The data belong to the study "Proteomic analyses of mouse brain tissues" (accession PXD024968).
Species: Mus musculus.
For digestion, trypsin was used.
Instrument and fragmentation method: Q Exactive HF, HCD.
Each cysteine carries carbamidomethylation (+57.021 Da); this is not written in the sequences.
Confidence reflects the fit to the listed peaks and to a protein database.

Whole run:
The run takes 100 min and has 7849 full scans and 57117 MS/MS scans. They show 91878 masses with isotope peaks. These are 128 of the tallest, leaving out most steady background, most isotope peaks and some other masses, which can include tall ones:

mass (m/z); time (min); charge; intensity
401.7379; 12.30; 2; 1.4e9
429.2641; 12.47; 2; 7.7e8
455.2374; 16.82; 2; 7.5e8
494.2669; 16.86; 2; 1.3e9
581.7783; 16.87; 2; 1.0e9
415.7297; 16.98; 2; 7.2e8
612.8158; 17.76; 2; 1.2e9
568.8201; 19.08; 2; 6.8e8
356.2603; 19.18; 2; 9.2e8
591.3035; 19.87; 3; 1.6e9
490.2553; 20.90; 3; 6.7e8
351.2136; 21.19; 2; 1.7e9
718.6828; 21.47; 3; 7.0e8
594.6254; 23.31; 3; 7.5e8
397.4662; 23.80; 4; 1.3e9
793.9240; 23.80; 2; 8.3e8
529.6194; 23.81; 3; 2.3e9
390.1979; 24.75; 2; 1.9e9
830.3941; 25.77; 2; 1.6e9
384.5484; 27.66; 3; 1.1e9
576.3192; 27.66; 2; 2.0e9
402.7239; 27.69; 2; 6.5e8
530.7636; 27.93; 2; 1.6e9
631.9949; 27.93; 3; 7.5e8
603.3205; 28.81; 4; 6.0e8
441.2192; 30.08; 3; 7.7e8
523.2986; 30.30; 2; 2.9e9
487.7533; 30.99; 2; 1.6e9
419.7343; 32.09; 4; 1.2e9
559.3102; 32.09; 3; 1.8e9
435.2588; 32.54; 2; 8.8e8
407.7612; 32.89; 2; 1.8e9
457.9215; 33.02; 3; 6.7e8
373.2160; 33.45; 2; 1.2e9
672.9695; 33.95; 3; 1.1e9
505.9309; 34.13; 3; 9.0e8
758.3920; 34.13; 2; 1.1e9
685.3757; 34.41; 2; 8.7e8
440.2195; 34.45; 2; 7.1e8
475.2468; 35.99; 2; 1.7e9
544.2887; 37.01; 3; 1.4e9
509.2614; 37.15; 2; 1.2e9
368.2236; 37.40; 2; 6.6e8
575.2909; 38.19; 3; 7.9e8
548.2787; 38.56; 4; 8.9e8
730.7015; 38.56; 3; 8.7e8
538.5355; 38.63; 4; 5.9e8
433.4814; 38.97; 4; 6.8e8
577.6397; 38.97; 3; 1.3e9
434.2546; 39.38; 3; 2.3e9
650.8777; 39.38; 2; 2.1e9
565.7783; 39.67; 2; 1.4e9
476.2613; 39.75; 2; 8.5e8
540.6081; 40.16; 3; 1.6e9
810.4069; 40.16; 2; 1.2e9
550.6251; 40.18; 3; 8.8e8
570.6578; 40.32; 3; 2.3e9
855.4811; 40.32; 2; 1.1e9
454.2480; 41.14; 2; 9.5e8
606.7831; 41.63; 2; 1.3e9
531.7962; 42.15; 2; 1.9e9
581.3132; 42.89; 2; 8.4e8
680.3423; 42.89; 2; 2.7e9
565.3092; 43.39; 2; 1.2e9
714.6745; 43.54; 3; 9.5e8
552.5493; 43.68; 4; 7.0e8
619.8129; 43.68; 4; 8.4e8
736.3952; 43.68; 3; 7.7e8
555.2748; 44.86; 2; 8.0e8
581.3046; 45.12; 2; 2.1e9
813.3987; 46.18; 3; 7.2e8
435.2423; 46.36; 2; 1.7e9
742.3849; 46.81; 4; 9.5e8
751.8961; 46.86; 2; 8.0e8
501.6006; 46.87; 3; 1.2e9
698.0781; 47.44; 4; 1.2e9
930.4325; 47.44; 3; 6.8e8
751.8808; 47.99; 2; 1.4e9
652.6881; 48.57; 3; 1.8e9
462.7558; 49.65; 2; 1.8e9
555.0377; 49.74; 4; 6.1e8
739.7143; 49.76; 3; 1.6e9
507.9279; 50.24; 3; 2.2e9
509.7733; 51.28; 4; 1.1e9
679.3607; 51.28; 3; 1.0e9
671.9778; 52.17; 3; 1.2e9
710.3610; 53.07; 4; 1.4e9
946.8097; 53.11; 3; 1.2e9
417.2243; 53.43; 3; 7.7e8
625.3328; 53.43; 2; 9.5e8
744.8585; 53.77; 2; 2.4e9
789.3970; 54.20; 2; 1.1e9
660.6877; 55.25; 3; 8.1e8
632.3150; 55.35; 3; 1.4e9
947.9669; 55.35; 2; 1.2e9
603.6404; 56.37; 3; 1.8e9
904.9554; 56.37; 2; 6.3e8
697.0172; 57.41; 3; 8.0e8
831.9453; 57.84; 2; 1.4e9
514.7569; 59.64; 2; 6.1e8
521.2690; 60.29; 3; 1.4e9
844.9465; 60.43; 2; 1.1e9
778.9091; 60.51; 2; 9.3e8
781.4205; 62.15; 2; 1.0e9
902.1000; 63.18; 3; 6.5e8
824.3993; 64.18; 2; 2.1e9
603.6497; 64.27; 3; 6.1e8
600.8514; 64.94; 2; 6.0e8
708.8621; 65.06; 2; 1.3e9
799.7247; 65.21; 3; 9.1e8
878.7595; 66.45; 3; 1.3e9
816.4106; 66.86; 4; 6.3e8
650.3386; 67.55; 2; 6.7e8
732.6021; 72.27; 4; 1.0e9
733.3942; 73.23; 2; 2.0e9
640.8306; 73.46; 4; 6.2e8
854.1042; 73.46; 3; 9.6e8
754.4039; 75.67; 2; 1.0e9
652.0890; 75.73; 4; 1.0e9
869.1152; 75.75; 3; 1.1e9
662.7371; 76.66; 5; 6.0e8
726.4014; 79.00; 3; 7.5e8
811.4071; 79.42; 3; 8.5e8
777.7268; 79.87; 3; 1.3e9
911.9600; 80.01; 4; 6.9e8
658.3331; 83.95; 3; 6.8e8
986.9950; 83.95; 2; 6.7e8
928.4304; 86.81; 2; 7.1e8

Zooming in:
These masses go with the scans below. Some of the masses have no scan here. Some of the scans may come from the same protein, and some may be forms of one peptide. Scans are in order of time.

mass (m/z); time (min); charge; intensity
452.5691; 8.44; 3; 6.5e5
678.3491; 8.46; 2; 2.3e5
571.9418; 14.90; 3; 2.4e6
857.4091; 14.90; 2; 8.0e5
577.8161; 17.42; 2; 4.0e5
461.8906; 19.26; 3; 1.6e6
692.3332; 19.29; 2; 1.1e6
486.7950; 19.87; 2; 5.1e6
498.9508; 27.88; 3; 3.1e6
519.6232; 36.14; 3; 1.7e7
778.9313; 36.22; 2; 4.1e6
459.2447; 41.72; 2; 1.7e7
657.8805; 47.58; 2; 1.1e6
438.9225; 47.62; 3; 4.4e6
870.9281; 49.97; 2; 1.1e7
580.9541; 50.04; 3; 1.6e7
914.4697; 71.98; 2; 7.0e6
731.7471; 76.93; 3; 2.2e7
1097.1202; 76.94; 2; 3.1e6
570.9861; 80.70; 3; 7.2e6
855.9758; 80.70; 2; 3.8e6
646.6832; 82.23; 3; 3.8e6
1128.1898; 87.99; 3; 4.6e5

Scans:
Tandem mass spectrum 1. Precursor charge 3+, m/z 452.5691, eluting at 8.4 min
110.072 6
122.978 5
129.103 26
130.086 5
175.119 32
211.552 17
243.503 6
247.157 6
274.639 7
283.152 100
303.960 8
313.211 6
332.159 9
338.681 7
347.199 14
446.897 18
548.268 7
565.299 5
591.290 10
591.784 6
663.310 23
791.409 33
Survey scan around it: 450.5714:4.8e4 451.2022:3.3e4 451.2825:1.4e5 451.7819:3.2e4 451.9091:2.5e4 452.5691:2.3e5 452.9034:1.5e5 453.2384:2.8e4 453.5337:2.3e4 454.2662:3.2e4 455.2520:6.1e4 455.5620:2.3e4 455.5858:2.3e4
Peak assignments: 283.152 (b4(2+)) | 791.409 (y6) | 175.119 (y1) | 663.310 (y5) | 446.897 (parent-NH3(3+)) | 347.199 (b5(2+)) | 591.290 (b9(2+)) | 332.159 (y5(2+)) | 274.639 (b4-NH3(2+)) | 548.268 (b4-NH3) | 110.072 (imm. H) | 591.784 (y9-NH3(2+)) | 313.211 (b2) | 565.299 (b4)
First choice: RRHDKPDFER
Probability correct: 0.90
From: Titin (Ttn, A2ASS6)

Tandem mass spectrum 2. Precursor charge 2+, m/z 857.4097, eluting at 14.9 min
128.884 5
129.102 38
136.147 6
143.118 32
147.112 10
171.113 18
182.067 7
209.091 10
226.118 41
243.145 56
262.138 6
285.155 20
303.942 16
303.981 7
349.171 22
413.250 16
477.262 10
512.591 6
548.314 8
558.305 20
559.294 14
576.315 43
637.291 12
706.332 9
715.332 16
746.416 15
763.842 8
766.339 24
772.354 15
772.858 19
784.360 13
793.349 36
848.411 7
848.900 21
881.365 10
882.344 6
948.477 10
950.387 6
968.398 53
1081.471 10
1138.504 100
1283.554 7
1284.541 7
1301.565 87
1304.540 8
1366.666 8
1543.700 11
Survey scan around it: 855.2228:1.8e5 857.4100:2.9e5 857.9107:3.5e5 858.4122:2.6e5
Peak assignments: 1138.504 (y10) | 1301.565 (y11) | 243.145 (int NK) | 968.398 (y8) | 576.315 (b5) | 129.102 (y1-H2O) | 143.118 (a2) | 766.339 (y6) | 349.171 (y3) | 848.900 (parent-NH3(2+)) | 285.155 (b3) | 558.305 (b5-H2O) | 772.858 (y13(2+) 13C) | 171.113 (b2) | 413.250 (b4) | 715.332 (y12(2+)) | 746.416 (b7) | 772.354 (y13(2+)) | 784.360 (b14(2+)) | 637.291 (y5) | 1543.700 (y13) | 477.262 (y4) | 1081.471 (y9) | 881.365 (y7) | 147.112 (y1) | 948.477 (b9) | 706.332 (y12-H2O(2+)) | 763.842 (y13-NH3(2+)) | 548.314 (a5) | 848.411 (parent-H2O(2+)) | 1284.541 (y11-NH3) | 1283.554 (y11-H2O) | 950.387 (y8-H2O) | 262.138 (y2)
First choice: AVNKYGISDECKSDK
Probability correct: 0.99
From: Titin (Ttn, A2ASS6)

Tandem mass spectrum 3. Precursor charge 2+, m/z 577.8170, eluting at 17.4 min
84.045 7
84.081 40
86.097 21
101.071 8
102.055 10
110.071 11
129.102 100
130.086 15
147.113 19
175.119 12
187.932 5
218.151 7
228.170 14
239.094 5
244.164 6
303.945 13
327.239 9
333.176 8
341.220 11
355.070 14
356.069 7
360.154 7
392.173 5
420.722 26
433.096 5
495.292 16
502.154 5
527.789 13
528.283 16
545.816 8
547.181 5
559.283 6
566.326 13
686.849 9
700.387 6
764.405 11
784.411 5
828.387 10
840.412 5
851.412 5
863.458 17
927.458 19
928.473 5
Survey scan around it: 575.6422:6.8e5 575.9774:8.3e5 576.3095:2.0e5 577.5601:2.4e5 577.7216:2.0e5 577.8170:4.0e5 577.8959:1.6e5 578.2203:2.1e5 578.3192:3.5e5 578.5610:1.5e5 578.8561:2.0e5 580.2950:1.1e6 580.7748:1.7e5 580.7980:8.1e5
Peak assignments: 129.102 (y1-H2O) | 84.081 (imm. K-NH3) | 147.113 (y1) | 927.458 (y9) | 863.458 (y9-CH4SO) | 528.283 (y10(2+)) | 495.292 (y5) | 130.086 (y1-NH3) | 228.170 (b2) | 566.326 (y6) | 341.220 (y3) | 828.387 (y8) | 327.239 (b3) | 545.816 (parent-CH4SO(2+)) | 244.164 (y2)
First choice: VKVM[Oxidation]DAPGPPK
Probability correct: 0.99
From: Titin (Ttn, A2ASS6)

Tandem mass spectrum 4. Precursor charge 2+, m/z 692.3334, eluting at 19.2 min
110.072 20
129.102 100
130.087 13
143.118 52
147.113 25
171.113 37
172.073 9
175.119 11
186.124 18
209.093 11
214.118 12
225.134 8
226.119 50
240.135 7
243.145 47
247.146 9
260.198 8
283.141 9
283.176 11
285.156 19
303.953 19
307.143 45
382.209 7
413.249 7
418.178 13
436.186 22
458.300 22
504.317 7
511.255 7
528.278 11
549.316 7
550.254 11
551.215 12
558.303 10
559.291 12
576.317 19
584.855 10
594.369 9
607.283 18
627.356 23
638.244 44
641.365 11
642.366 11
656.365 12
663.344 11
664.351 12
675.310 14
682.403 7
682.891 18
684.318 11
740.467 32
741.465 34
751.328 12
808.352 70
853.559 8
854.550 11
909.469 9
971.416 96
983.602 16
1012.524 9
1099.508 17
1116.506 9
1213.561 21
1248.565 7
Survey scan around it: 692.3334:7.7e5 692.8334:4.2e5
Against scan 2, the neutral mass is about 330.15 Da lighter. The peaks in common include scan 2's b2, b3, b4, b5 and y1. Shifted by that mass: that scan's y5 to 307.143 (y2 here), y6 to 436.186 (y3 here), y7 to 551.215 (y4 here), y8 to 638.244 (y5 here), y9 to 751.328 (y6 here).
Peak assignments: 129.102 (y1-H2O) | 971.416 (y8) | 808.352 (y7) | 143.118 (a2) | 243.145 (int NK) | 307.143 (y2) | 638.244 (y5) | 171.113 (b2) | 147.113 (y1) | 436.186 (y3) | 1213.561 (y10) | 576.317 (b5) | 285.156 (b3) | 607.283 (y10(2+)) | 1099.508 (y9) | 130.087 (y1-NH3) | 418.178 (y3-H2O) | 751.328 (y6) | 559.291 (b5-NH3) | 551.215 (y4) | 550.254 (y9(2+)) | 558.303 (b5-H2O) | 413.249 (b4)
First choice: AVNKYGISDECK
Probability correct: 0.99
From: Titin (Ttn, A2ASS6)
Another precursor seems to contribute: VNGKELPGKPTIK/2 at m/z 690.91, with 214.118 (b2) | 260.198 (y2) | 458.300 (y4) | 528.278 (b5) | 641.365 (b6) | 740.467 (y7)

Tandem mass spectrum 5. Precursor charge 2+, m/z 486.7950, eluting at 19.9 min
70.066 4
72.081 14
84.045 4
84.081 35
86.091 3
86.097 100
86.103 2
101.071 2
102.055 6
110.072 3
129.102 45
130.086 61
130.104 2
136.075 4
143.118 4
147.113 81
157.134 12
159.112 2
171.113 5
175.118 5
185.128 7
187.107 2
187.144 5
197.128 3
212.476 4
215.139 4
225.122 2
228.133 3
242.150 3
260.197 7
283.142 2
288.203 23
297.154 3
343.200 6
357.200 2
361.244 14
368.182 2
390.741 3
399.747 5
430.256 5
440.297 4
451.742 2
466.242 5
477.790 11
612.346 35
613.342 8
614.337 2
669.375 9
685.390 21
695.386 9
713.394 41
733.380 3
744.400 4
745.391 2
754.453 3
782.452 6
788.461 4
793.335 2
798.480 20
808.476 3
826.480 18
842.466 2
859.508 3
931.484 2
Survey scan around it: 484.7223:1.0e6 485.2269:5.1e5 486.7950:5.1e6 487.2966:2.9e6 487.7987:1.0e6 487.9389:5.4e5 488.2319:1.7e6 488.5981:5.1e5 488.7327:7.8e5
Peak assignments: 86.097 (imm. L/I) | 147.113 (y1) | 130.086 (y1-NH3) | 129.102 (y1-H2O) | 713.394 (b7) | 612.346 (b6) | 84.081 (imm. K-NH3) | 798.480 (a8) | 826.480 (b8) | 72.081 (imm. V) | 361.244 (y3) | 157.134 (a2) | 477.790 (parent-H2O(2+)) | 695.386 (b7-H2O) | 185.128 (b2) | 260.197 (y2) | 187.144 (int TI-CO) | 171.113 (int AV) | 430.256 (y8(2+)) | 143.118 (int AV-CO) | 788.461 (y7) | 440.297 (b4) | 215.139 (int TI) | 197.128 (int TI-H2O) | 130.104 (y1-H2O 13C) | 357.200 (b7(2+)) | 842.466 (y8-NH3)
First choice: LAVRGDTIK
Probability correct: 0.99
From: Titin (Ttn, A2ASS6)

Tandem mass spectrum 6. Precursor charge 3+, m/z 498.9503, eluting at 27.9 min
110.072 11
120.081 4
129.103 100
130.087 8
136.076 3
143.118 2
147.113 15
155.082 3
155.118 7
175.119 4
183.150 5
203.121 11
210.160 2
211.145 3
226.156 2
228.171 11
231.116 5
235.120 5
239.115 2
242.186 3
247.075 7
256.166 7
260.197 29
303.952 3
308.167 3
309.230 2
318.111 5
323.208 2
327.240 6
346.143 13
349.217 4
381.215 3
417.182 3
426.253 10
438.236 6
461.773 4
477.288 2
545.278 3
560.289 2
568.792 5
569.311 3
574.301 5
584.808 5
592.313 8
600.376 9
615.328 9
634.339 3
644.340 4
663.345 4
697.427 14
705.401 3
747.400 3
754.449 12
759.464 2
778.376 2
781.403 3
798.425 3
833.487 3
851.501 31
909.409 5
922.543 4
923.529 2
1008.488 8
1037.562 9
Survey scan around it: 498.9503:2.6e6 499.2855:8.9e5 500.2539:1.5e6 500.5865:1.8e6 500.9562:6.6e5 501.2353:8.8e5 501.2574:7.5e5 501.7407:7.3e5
Relative to scan 3, the neutral mass is about 340.21 Da heavier. Shared peaks include scan 3's b2, b3 and y1.
Peak assignments: 129.103 (y1-H2O) | 851.501 (y8) | 260.197 (y2) | 147.113 (y1) | 697.427 (y6) | 346.143 (int VMD) | 754.449 (y7) | 203.121 (int VM-CO) | 228.171 (b2) | 426.253 (y8(2+)) | 1037.562 (y10) | 600.376 (y5) | 130.087 (y1-NH3) | 592.313 (int PGPPKD) | 247.075 (int MD) | 155.118 (b3-H2O(2+)) | 327.240 (b3) | 438.236 (int PPKD) | 318.111 (int MDA) | 584.808 (y11(2+)) | 231.116 (int VM) | 922.543 (y9) | 461.773 (y9(2+)) | 644.340 (b6) | 349.217 (y6(2+)) | 242.186 (y2-H2O) | 211.145 (b2-NH3) | 798.425 (b8) | 155.082 (int PG) | 634.339 (y12(2+)) | 833.487 (y8-H2O) | 417.182 (int VMDA) | 226.156 (int PK) | 210.160 (b2-H2O) | 323.208 (int PPK) | 309.230 (b3-H2O)
First choice: VKVMDAPGPPKDLK
Probability correct: 0.99
From: Titin (Ttn, A2ASS6)

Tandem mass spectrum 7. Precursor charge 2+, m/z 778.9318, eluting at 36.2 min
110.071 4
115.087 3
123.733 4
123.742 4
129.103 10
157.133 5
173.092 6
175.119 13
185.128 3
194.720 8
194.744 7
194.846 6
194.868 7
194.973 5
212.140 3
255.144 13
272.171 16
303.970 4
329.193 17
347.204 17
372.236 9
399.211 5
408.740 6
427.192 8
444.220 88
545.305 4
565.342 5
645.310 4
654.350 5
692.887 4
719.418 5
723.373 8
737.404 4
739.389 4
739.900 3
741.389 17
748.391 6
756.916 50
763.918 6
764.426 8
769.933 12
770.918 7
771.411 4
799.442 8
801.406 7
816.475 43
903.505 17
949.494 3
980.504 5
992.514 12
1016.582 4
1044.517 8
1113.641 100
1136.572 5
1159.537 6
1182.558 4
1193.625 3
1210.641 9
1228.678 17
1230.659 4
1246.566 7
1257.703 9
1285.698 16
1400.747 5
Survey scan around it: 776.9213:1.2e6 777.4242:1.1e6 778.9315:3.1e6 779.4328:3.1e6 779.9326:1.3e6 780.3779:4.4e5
Peak assignments: 1113.641 (y11) | 444.220 (b4) | 816.475 (y8) | 903.505 (y9) | 741.389 (b7) | 329.193 (b3) | 1228.678 (y12) | 272.171 (y2) | 1285.698 (b13) | 255.144 (y2-NH3) | 175.119 (y1) | 992.514 (b10) | 769.933 (parent-H2O(2+)) | 1257.703 (a13) | 723.373 (b7-H2O) | 427.192 (b4-NH3) | 799.442 (y8-NH3) | 173.092 (b2) | 408.740 (y8(2+)) | 719.418 (y7) | 565.342 (y5) | 654.350 (b6) | 692.887 (y13(2+)) | 545.305 (int PPGPPV) | 1016.582 (y10)
First choice: TARDPISPPGPPVPR
Probability correct: 0.99
From: Titin (Ttn, A2ASS6)

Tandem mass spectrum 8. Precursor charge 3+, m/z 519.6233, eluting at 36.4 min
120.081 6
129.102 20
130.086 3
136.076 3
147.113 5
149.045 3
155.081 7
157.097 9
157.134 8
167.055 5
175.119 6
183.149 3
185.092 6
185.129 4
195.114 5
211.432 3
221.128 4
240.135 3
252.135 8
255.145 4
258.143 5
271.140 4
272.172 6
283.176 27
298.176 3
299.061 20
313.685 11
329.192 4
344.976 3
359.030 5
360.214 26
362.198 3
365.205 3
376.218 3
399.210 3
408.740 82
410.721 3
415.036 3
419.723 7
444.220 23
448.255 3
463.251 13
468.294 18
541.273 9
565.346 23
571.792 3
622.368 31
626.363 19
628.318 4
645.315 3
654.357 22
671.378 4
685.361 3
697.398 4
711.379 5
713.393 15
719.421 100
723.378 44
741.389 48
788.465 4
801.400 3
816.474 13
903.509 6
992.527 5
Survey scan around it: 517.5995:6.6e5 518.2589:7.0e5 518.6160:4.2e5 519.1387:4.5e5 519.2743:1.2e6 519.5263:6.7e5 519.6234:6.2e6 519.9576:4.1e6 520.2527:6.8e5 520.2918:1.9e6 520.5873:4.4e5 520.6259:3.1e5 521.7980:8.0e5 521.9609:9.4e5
The same neutral mass as scan 7, in a different charge state and at about the same time. The peaks in common include that scan's b7, y1, y2, y5, y7, y8, y8(2+) and y9.
Peak assignments: 719.421 (y7) | 408.740 (y8(2+)) | 741.389 (b7) | 723.378 (b7-H2O) | 622.368 (y6) | 283.176 (y5(2+)) | 360.214 (y7(2+)) | 444.220 (b4) | 565.346 (y5) | 654.357 (b6) | 626.363 (a6) | 468.294 (y4) | 713.393 (a7) | 816.474 (y8) | 157.097 (int SP-CO) | 541.273 (b5) | 252.135 (int PPG) | 155.081 (b2-H2O) | 419.723 (b8(2+)) | 185.092 (int SP) | 903.509 (y9) | 272.172 (y2) | 175.119 (y1) | 195.114 (int PP) | 329.192 (b3) | 271.140 (b5(2+)) | 255.145 (y2-NH3) | 298.176 (int PIS) | 448.255 (int PGPPV) | 410.721 (b8-H2O(2+))
First choice: TARDPISPPGPPVPR
Probability correct: 0.99
From: Titin (Ttn, A2ASS6)

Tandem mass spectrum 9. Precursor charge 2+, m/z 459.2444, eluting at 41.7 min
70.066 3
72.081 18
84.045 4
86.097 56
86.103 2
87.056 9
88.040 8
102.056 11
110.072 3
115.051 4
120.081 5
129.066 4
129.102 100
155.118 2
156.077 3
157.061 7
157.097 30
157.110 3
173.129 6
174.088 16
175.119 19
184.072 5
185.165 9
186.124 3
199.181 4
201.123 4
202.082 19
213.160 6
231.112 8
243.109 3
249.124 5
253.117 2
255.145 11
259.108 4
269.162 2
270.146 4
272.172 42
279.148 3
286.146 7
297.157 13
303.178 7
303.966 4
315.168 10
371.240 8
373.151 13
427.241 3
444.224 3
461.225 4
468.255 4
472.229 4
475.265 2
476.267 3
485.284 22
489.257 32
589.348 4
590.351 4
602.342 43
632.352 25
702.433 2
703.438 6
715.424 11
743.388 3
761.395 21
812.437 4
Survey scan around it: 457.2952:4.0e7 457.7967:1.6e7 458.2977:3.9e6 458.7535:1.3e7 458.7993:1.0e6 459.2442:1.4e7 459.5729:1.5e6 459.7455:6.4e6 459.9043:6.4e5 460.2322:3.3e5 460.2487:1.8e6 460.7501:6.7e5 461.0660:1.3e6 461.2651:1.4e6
Peak assignments: 129.102 (a2) | 272.172 (y2) | 157.097 (b2) | 632.352 (y5) | 485.284 (y4) | 761.395 (y6) | 175.119 (y1) | 72.081 (imm. V) | 255.145 (y2-NH3) | 102.056 (imm. E) | 87.056 (imm. N) | 371.240 (y3) | 120.081 (imm. F) | 84.045 (imm. E-H2O) | 468.255 (y4-NH3) | 743.388 (y6-H2O) | 70.066 (imm. P) | 157.110 (y1-H2O)
First choice: GVEFNVPR
Probability correct: 0.99
From: Titin (Ttn, A2ASS6)
Another precursor seems to contribute: NSILWQR/2 at m/z 458.75, with 202.082 (b2) | 303.178 (y2) | 315.168 (b3) | 489.257 (y3) | 602.342 (y4) | 715.424 (y5)

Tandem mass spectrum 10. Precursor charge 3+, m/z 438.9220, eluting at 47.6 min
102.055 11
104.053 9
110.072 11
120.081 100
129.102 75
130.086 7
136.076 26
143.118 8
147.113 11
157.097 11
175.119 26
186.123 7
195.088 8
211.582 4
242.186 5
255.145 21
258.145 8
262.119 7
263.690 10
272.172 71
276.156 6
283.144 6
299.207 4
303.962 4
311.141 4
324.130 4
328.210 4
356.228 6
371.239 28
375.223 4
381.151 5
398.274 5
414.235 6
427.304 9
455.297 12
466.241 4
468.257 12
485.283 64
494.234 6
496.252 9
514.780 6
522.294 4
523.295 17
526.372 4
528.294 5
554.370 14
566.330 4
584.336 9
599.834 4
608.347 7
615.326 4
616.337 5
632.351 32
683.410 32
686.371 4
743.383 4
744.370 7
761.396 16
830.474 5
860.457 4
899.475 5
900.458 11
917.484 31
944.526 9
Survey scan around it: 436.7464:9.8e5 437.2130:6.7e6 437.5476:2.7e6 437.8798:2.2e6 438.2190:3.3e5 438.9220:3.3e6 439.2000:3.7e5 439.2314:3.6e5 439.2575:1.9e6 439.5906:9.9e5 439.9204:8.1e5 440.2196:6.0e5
Compared with scan 9, this peptide measures about 397.27 Da heavier. Shared peaks include that scan's y1, y2, y3, y4, y5 and y6. Moved by the same mass: that scan's b2 to 554.370 (b6 here).
Peak assignments: 120.081 (imm. F) | 129.102 (a2) | 272.172 (y2) | 485.283 (y4) | 683.410 (b7) | 632.351 (y5) | 917.484 (y8) | 371.239 (y3) | 175.119 (y1) | 255.145 (y2-NH3) | 523.295 (y9(2+)) | 761.396 (y6) | 554.370 (b6) | 468.257 (y4-NH3) | 455.297 (b5) | 900.458 (y8-NH3) | 102.055 (imm. E) | 157.097 (b2) | 944.526 (b9) | 427.304 (a5) | 608.347 (y11(2+)) | 744.370 (y6-NH3) | 262.119 (int FN) | 186.123 (y3(2+)) | 514.780 (y9-NH3(2+)) | 356.228 (int GLKG) | 414.235 (int KGVE) | 242.186 (a3) | 830.474 (b8) | 899.475 (y8-H2O) | 398.274 (b4) | 299.207 (int GLK) | 526.372 (a6) | 743.383 (y6-H2O) | 599.834 (y11-NH3(2+)) | 860.457 (y7) | 615.326 (y5-NH3) | 522.294 (b10(2+))
First choice: VGLKGVEFNVPR
Probability correct: 0.99
From: Titin (Ttn, A2ASS6)

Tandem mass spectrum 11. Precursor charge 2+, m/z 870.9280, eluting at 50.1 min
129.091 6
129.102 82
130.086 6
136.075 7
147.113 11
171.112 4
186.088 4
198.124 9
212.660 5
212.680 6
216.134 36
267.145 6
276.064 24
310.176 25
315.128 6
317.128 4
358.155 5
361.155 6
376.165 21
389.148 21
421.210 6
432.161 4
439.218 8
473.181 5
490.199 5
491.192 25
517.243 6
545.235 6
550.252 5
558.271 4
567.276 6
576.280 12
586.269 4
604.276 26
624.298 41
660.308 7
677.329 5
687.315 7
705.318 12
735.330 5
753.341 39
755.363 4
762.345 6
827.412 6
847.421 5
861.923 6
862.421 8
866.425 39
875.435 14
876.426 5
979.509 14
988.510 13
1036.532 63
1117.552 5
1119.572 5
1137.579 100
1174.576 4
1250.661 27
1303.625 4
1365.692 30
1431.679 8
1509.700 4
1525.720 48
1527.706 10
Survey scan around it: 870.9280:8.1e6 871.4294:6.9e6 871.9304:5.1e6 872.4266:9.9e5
Peak assignments: 1137.579 (y10) | 129.102 (y1-H2O) | 1036.532 (y9) | 1525.720 (y13) | 624.298 (y5) | 753.341 (y6) | 866.425 (y7) | 216.134 (b2) | 1365.692 (y12) | 1250.661 (y11) | 604.276 (b5) | 310.176 (y2) | 491.192 (b4) | 276.064 (int CD) | 389.148 (int CDI) | 376.165 (b3) | 979.509 (y8) | 875.435 (b8) | 988.510 (b9) | 705.318 (b6) | 576.280 (a5) | 147.113 (y1) | 198.124 (b2-H2O) | 862.421 (parent-NH3(2+)) | 439.218 (y3) | 1431.679 (b13) | 687.315 (b6-H2O) | 136.075 (imm. Y) | 567.276 (y4) | 130.086 (y1-NH3) | 315.128 (int EGQ) | 421.210 (y3-H2O) | 517.243 (int KCDI) | 861.923 (parent-H2O(2+)) | 827.412 (y14(2+)) | 762.345 (b7) | 1117.552 (b10) | 677.329 (a6) | 1119.572 (y10-H2O) | 550.252 (y4-NH3) | 473.181 (b4-H2O) | 735.330 (y6-H2O) | 490.199 (int CDIT) | 358.155 (b3-H2O) | 586.269 (b5-H2O) | 171.112 (int GL) | 1174.576 (b11) | 186.088 (int GQ)
First choice: SKCDITGLIEGQEYK
Probability correct: 0.99
From: Titin (Ttn, A2ASS6)

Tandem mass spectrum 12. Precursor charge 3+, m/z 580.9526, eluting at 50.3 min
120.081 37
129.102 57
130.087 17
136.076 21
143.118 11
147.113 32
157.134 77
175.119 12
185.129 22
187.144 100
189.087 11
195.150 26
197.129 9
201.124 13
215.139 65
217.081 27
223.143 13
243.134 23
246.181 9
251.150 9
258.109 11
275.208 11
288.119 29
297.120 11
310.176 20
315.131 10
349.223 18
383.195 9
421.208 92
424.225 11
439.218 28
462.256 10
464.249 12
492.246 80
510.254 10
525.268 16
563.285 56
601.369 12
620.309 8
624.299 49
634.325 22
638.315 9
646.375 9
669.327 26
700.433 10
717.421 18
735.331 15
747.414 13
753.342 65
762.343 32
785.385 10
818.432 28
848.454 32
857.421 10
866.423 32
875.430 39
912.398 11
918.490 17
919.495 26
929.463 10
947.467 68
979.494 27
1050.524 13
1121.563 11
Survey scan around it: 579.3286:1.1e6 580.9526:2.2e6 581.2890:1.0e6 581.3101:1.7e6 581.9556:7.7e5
The same neutral mass as scan 11, at another charge and at about the same time. Shared peaks include scan 11's b7, b8, y1, y2, y3, y5, y6 and y7.
Peak assignments: 421.208 (y3-H2O) | 753.342 (y6) | 129.102 (y1-H2O) | 624.299 (y5) | 875.430 (b8) | 147.113 (y1) | 866.423 (y7) | 762.343 (b7) | 439.218 (y3) | 136.076 (imm. Y) | 310.176 (y2) | 130.087 (y1-NH3) | 735.331 (y6-H2O) | 297.120 (int EGQ-H2O) | 315.131 (int EGQ) | 857.421 (b8-H2O) | 510.254 (y9-NH3(2+))
First choice: SKCDITGLIEGQEYK
Probability correct: 0.99
From: Titin (Ttn, A2ASS6)

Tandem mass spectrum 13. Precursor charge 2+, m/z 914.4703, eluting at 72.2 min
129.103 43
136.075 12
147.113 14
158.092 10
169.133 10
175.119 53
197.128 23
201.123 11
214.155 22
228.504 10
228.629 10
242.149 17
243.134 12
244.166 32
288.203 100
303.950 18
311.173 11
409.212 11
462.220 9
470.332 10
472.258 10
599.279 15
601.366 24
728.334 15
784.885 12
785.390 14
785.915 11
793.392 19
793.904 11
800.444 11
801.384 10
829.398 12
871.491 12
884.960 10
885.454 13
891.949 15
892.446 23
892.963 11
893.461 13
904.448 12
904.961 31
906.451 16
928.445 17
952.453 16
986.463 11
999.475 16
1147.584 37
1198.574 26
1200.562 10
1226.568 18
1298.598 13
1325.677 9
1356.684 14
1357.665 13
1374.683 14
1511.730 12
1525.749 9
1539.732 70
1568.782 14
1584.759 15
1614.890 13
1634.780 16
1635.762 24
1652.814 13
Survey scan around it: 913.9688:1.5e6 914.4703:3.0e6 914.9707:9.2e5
Peak assignments: 129.103 (y1-H2O) | 1147.584 (y11) | 244.166 (y2) | 1226.568 (b13-NH3) | 1584.759 (b16) | 1356.684 (b14) | 1374.683 (y13) | 147.113 (y1) | 1357.665 (y13-NH3) | 986.463 (b10) | 785.915 (y15(2+)) | 472.258 (y4)
First choice: AGEPVNIPADVTGLPMPK plus a sodium ion in place of a proton (+21.982 Da), site not determined
Probability correct: 0.40
From: Titin (Ttn, A2ASS6), if the peptide is right

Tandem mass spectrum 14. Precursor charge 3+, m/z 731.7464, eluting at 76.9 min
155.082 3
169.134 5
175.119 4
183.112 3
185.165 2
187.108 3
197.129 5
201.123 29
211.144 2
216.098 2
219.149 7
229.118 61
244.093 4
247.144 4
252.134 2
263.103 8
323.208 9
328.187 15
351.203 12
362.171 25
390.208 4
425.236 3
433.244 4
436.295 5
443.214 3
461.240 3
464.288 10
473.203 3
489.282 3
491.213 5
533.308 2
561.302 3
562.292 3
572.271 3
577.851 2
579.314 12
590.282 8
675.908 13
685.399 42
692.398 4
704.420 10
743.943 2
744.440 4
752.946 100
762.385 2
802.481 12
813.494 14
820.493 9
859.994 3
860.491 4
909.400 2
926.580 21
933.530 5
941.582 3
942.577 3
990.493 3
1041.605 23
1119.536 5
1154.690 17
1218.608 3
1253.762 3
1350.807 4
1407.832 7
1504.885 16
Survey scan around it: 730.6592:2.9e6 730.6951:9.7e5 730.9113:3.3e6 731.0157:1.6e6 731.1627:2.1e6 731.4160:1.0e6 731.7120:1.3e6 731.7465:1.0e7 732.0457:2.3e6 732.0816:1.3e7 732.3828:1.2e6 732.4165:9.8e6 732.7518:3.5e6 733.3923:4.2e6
Peak assignments: 752.946 (y14(2+)) | 229.118 (b2) | 685.399 (y6) | 201.123 (a2) | 362.171 (int VFD) | 1041.605 (y9) | 926.580 (y8) | 1154.690 (y10) | 1504.885 (y14) | 328.187 (b3) | 813.494 (y7) | 675.908 (y12(2+)) | 802.481 (y15(2+)) | 579.314 (int PGPVLD) | 351.203 (int VPGP) | 704.420 (y13(2+)) | 464.288 (int PGPVL) | 590.282 (b5) | 263.103 (int FD) | 219.149 (int VF-CO) | 1407.832 (y13) | 169.134 (int VP-CO) | 491.213 (int EVFD) | 933.530 (y17(2+)) | 197.129 (int VP) | 860.491 (y16(2+) 13C) | 175.119 (y1) | 247.144 (int VF) | 1350.807 (y12) | 390.208 (y3) | 744.440 (y14-NH3(2+)) | 155.082 (int PG) | 859.994 (y16(2+)) | 461.240 (int VFDV) | 489.282 (y4) | 572.271 (b5-H2O) | 1253.762 (y11) | 743.943 (y14-H2O(2+)) | 577.851 (y10(2+)) | 252.134 (int PGP) | 216.098 (int TN)
First choice: VEVFDVPGPVLDLKPVVTNR
Probability correct: 0.99
From: Titin (Ttn, A2ASS6)

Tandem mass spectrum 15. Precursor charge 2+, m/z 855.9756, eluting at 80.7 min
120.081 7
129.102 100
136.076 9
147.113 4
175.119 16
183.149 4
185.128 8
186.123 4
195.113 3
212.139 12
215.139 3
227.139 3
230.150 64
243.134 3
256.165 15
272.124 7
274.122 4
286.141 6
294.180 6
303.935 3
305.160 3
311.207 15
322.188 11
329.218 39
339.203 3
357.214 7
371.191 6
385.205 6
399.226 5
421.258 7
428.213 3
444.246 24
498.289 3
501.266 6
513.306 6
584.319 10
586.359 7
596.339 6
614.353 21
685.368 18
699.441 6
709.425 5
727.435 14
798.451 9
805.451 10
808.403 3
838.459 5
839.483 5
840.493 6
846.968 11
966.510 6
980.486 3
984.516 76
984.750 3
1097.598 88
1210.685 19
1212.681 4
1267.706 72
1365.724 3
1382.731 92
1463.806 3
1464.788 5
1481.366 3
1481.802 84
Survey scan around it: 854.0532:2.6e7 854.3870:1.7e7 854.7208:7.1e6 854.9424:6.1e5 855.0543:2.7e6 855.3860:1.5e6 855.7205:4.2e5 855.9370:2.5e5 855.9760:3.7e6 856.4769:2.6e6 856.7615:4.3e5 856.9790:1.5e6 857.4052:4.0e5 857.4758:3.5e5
Peak assignments: 1382.731 (y12) | 1097.598 (y9) | 1481.802 (y13) | 984.516 (y8) | 1267.706 (y11) | 230.150 (b2) | 329.218 (b3) | 444.246 (b4) | 614.353 (b6) | 1210.685 (y10) | 685.368 (y5) | 175.119 (y1) | 311.207 (b3-H2O) | 727.435 (b7) | 212.139 (b2-H2O) | 322.188 (y2) | 846.968 (parent-H2O(2+)) | 584.319 (y4) | 805.451 (y14(2+)) | 136.076 (imm. Y) | 798.451 (y6) | 120.081 (imm. F) | 586.359 (a6) | 272.124 (int VDG) | 421.258 (y3) | 699.441 (a7) | 596.339 (b6-H2O) | 286.141 (int DGL) | 966.510 (y8-H2O) | 385.205 (int VDGL) | 501.266 (b5) | 399.226 (int DGLL) | 709.425 (b7-H2O) | 305.160 (y2-NH3) | 243.134 (int LE) | 215.139 (int LT)
First choice: TKVDGLLEGLTYVFR
Probability correct: 0.99
From: Titin (Ttn, A2ASS6)

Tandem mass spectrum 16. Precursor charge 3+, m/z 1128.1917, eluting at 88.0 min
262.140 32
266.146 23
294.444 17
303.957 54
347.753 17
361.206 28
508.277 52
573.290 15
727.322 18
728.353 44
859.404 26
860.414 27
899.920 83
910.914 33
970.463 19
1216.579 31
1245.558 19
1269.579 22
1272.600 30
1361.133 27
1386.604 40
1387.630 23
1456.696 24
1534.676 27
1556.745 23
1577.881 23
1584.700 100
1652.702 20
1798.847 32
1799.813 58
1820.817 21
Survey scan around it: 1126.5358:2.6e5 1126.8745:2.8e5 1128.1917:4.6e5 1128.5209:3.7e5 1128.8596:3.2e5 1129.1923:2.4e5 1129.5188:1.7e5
Peak assignments: 1584.700 (b14) | 899.920 (y17(2+)) | 508.277 (y4) | 728.353 (y6) | 262.140 (y2) | 1798.847 (y17) | 1272.600 (y12) | 361.206 (y3) | 860.414 (y7 13C) | 1361.133 (y24(2+)) | 859.404 (y7) | 1269.579 (b12) | 1245.558 (y22-NH3(2+))
First choice: VADTSSTTIELEWEPPAFNGGGEIMGYFVDK with a sodium ion in place of a proton (+21.982 Da) (unlocalised)
Probability correct: 0.40
From: Titin (Ttn, A2ASS6), if the peptide is right

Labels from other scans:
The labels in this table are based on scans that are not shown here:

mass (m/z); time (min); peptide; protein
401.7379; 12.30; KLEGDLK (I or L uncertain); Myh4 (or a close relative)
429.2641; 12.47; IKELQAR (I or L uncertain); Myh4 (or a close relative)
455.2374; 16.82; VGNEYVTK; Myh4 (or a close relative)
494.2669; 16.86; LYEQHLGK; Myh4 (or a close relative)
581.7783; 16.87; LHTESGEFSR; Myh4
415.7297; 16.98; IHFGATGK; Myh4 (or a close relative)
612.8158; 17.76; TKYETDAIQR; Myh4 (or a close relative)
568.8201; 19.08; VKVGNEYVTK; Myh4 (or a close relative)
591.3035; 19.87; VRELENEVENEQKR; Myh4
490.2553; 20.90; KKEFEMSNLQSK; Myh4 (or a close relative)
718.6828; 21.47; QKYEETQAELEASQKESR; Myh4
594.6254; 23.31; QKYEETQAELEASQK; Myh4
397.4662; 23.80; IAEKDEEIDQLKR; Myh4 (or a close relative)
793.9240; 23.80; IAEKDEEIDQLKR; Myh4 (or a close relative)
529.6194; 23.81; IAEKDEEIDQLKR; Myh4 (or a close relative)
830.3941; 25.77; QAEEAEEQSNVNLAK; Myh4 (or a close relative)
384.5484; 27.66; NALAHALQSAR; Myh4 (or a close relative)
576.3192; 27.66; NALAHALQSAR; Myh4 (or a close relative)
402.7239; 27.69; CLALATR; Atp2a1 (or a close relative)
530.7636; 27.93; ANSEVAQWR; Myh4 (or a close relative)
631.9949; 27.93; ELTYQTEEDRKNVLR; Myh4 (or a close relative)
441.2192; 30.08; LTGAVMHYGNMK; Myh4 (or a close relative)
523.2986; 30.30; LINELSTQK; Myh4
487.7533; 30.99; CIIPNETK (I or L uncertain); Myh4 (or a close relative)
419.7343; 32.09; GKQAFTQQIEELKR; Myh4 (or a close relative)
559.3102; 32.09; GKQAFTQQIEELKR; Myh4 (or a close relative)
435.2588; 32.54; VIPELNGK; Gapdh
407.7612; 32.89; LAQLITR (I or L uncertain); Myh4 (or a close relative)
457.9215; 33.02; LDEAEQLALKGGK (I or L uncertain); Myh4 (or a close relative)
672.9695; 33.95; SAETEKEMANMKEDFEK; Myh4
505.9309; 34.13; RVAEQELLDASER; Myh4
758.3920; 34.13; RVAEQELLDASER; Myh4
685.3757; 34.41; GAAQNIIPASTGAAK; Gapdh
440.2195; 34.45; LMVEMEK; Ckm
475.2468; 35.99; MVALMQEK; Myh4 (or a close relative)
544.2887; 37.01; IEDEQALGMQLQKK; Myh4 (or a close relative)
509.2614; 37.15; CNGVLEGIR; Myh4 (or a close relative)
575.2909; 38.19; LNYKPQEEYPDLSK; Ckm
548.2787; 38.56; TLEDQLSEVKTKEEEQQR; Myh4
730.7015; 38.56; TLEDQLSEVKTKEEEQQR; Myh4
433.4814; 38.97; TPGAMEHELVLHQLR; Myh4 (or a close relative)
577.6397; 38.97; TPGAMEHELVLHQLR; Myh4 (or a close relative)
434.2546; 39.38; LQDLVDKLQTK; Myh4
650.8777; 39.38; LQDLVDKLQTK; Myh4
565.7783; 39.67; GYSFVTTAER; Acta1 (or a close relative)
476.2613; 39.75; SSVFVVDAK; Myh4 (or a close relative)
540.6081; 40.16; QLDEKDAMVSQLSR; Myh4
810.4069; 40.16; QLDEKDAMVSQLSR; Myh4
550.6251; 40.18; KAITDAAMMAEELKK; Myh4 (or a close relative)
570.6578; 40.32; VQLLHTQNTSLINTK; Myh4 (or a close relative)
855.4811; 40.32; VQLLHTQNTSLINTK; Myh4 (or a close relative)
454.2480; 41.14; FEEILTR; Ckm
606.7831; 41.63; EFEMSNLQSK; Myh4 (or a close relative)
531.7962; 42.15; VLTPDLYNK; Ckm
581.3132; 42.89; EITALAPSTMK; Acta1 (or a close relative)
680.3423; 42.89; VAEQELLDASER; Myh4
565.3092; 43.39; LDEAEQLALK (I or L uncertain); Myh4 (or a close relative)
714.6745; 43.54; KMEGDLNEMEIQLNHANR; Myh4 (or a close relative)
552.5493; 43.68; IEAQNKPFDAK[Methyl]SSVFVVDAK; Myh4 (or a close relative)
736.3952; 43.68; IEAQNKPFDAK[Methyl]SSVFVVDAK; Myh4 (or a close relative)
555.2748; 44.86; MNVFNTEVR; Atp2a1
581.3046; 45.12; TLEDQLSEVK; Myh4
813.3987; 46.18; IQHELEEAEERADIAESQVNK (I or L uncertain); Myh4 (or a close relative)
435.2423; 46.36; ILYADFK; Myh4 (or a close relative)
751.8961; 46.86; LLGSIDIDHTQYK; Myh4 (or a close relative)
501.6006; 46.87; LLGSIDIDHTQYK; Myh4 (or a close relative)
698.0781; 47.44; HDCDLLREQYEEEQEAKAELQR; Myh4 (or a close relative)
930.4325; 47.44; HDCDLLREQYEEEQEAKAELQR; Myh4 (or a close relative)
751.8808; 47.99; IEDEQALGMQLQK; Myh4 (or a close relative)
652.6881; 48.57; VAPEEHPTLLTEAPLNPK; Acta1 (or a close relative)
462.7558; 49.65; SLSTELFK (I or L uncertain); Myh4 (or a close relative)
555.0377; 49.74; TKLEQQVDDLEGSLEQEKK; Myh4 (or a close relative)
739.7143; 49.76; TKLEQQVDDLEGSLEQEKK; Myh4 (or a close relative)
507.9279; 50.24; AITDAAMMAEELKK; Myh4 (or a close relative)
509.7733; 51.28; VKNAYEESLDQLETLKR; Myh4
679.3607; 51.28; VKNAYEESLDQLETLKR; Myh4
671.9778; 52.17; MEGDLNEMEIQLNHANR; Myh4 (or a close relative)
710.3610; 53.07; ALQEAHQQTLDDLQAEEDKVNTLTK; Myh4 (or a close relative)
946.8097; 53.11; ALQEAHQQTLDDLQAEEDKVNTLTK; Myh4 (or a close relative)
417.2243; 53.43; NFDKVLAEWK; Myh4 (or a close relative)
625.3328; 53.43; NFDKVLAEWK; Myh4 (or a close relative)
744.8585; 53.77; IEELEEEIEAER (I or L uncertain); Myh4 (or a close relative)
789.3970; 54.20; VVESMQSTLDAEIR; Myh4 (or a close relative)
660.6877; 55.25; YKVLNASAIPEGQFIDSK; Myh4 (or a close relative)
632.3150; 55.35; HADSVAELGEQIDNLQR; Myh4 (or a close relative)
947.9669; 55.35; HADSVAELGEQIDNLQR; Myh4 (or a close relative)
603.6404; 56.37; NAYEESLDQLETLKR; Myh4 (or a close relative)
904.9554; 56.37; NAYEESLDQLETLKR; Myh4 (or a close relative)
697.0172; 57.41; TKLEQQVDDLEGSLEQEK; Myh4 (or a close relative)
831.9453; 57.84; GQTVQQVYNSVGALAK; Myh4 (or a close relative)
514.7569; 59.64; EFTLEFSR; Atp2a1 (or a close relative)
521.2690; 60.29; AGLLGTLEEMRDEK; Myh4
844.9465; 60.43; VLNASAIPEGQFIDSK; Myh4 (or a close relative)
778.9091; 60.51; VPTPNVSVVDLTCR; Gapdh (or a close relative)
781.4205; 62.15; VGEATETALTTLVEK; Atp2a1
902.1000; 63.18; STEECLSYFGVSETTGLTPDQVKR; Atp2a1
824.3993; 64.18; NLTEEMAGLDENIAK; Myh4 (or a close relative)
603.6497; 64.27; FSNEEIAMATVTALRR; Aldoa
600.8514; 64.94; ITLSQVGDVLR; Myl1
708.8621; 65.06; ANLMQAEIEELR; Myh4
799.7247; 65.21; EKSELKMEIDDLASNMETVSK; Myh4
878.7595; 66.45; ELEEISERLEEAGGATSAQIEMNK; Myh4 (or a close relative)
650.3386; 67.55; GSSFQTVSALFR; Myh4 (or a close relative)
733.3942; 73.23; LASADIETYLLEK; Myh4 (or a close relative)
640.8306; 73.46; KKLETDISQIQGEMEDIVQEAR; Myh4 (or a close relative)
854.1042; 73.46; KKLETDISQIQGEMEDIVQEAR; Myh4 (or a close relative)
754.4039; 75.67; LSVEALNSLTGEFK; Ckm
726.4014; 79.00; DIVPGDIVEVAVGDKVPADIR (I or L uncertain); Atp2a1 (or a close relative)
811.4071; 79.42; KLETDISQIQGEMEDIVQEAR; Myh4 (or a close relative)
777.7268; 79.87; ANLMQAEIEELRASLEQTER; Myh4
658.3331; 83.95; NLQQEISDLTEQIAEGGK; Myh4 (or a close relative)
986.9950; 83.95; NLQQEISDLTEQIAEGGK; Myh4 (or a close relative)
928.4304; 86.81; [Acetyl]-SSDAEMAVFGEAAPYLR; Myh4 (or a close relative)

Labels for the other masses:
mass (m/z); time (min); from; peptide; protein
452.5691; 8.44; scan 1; RRHDKPDFER; Ttn
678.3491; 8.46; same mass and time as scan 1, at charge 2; RRHDKPDFER; Ttn
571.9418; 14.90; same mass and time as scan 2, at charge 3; AVNKYGISDECKSDK; Ttn
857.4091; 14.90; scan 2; AVNKYGISDECKSDK; Ttn
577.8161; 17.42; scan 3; VKVM[Oxidation]DAPGPPK; Ttn
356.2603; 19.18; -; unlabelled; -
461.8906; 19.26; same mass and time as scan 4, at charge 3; AVNKYGISDECK; Ttn
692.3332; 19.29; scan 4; AVNKYGISDECK; Ttn
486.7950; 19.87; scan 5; LAVRGDTIK; Ttn
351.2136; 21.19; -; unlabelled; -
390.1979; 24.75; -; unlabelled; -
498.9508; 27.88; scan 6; VKVMDAPGPPKDLK; Ttn
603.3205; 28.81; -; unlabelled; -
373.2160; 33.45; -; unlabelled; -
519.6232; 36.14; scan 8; TARDPISPPGPPVPR; Ttn
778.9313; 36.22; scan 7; TARDPISPPGPPVPR; Ttn
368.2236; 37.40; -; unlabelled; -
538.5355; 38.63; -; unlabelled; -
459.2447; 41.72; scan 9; GVEFNVPR; Ttn
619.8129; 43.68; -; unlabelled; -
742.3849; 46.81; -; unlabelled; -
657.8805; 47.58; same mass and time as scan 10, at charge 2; VGLKGVEFNVPR; Ttn
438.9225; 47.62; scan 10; VGLKGVEFNVPR; Ttn
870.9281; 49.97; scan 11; SKCDITGLIEGQEYK; Ttn
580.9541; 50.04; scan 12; SKCDITGLIEGQEYK; Ttn
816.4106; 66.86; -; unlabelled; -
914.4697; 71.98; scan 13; AGEPVNIPADVTGLPMPK, carrying a sodium ion in place of a proton (+21.982 Da) at an undetermined site (only a guess); Ttn, if the peptide is right
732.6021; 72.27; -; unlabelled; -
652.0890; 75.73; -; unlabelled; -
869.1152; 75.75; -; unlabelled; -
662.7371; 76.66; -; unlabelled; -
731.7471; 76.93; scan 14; VEVFDVPGPVLDLKPVVTNR; Ttn
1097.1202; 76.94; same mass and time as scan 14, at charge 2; VEVFDVPGPVLDLKPVVTNR; Ttn
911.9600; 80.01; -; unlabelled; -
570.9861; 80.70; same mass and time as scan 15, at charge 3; TKVDGLLEGLTYVFR; Ttn
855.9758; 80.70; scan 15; TKVDGLLEGLTYVFR; Ttn
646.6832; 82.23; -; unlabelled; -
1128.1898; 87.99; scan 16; VADTSSTTIELEWEPPAFNGGGEIMGYFVDK with a sodium ion in place of a proton (+21.982 Da); the site is not settled (only a guess); Ttn, if the peptide is right

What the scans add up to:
- Scans 1, 2, 3, 4, 5, 6, 7, 8, 9, 10, 11, 12, 14 and 15: 12 peptides of Titin (Ttn, A2ASS6). These scans cover residues 16750-16764, 16784-16798, 16980-16999, 17041-17055, 17123-17132, 17190-17198, 17364-17378, 17445-17456 and 17695-17708 of its 35213 residues. Scans 13 and 16 may belong here too.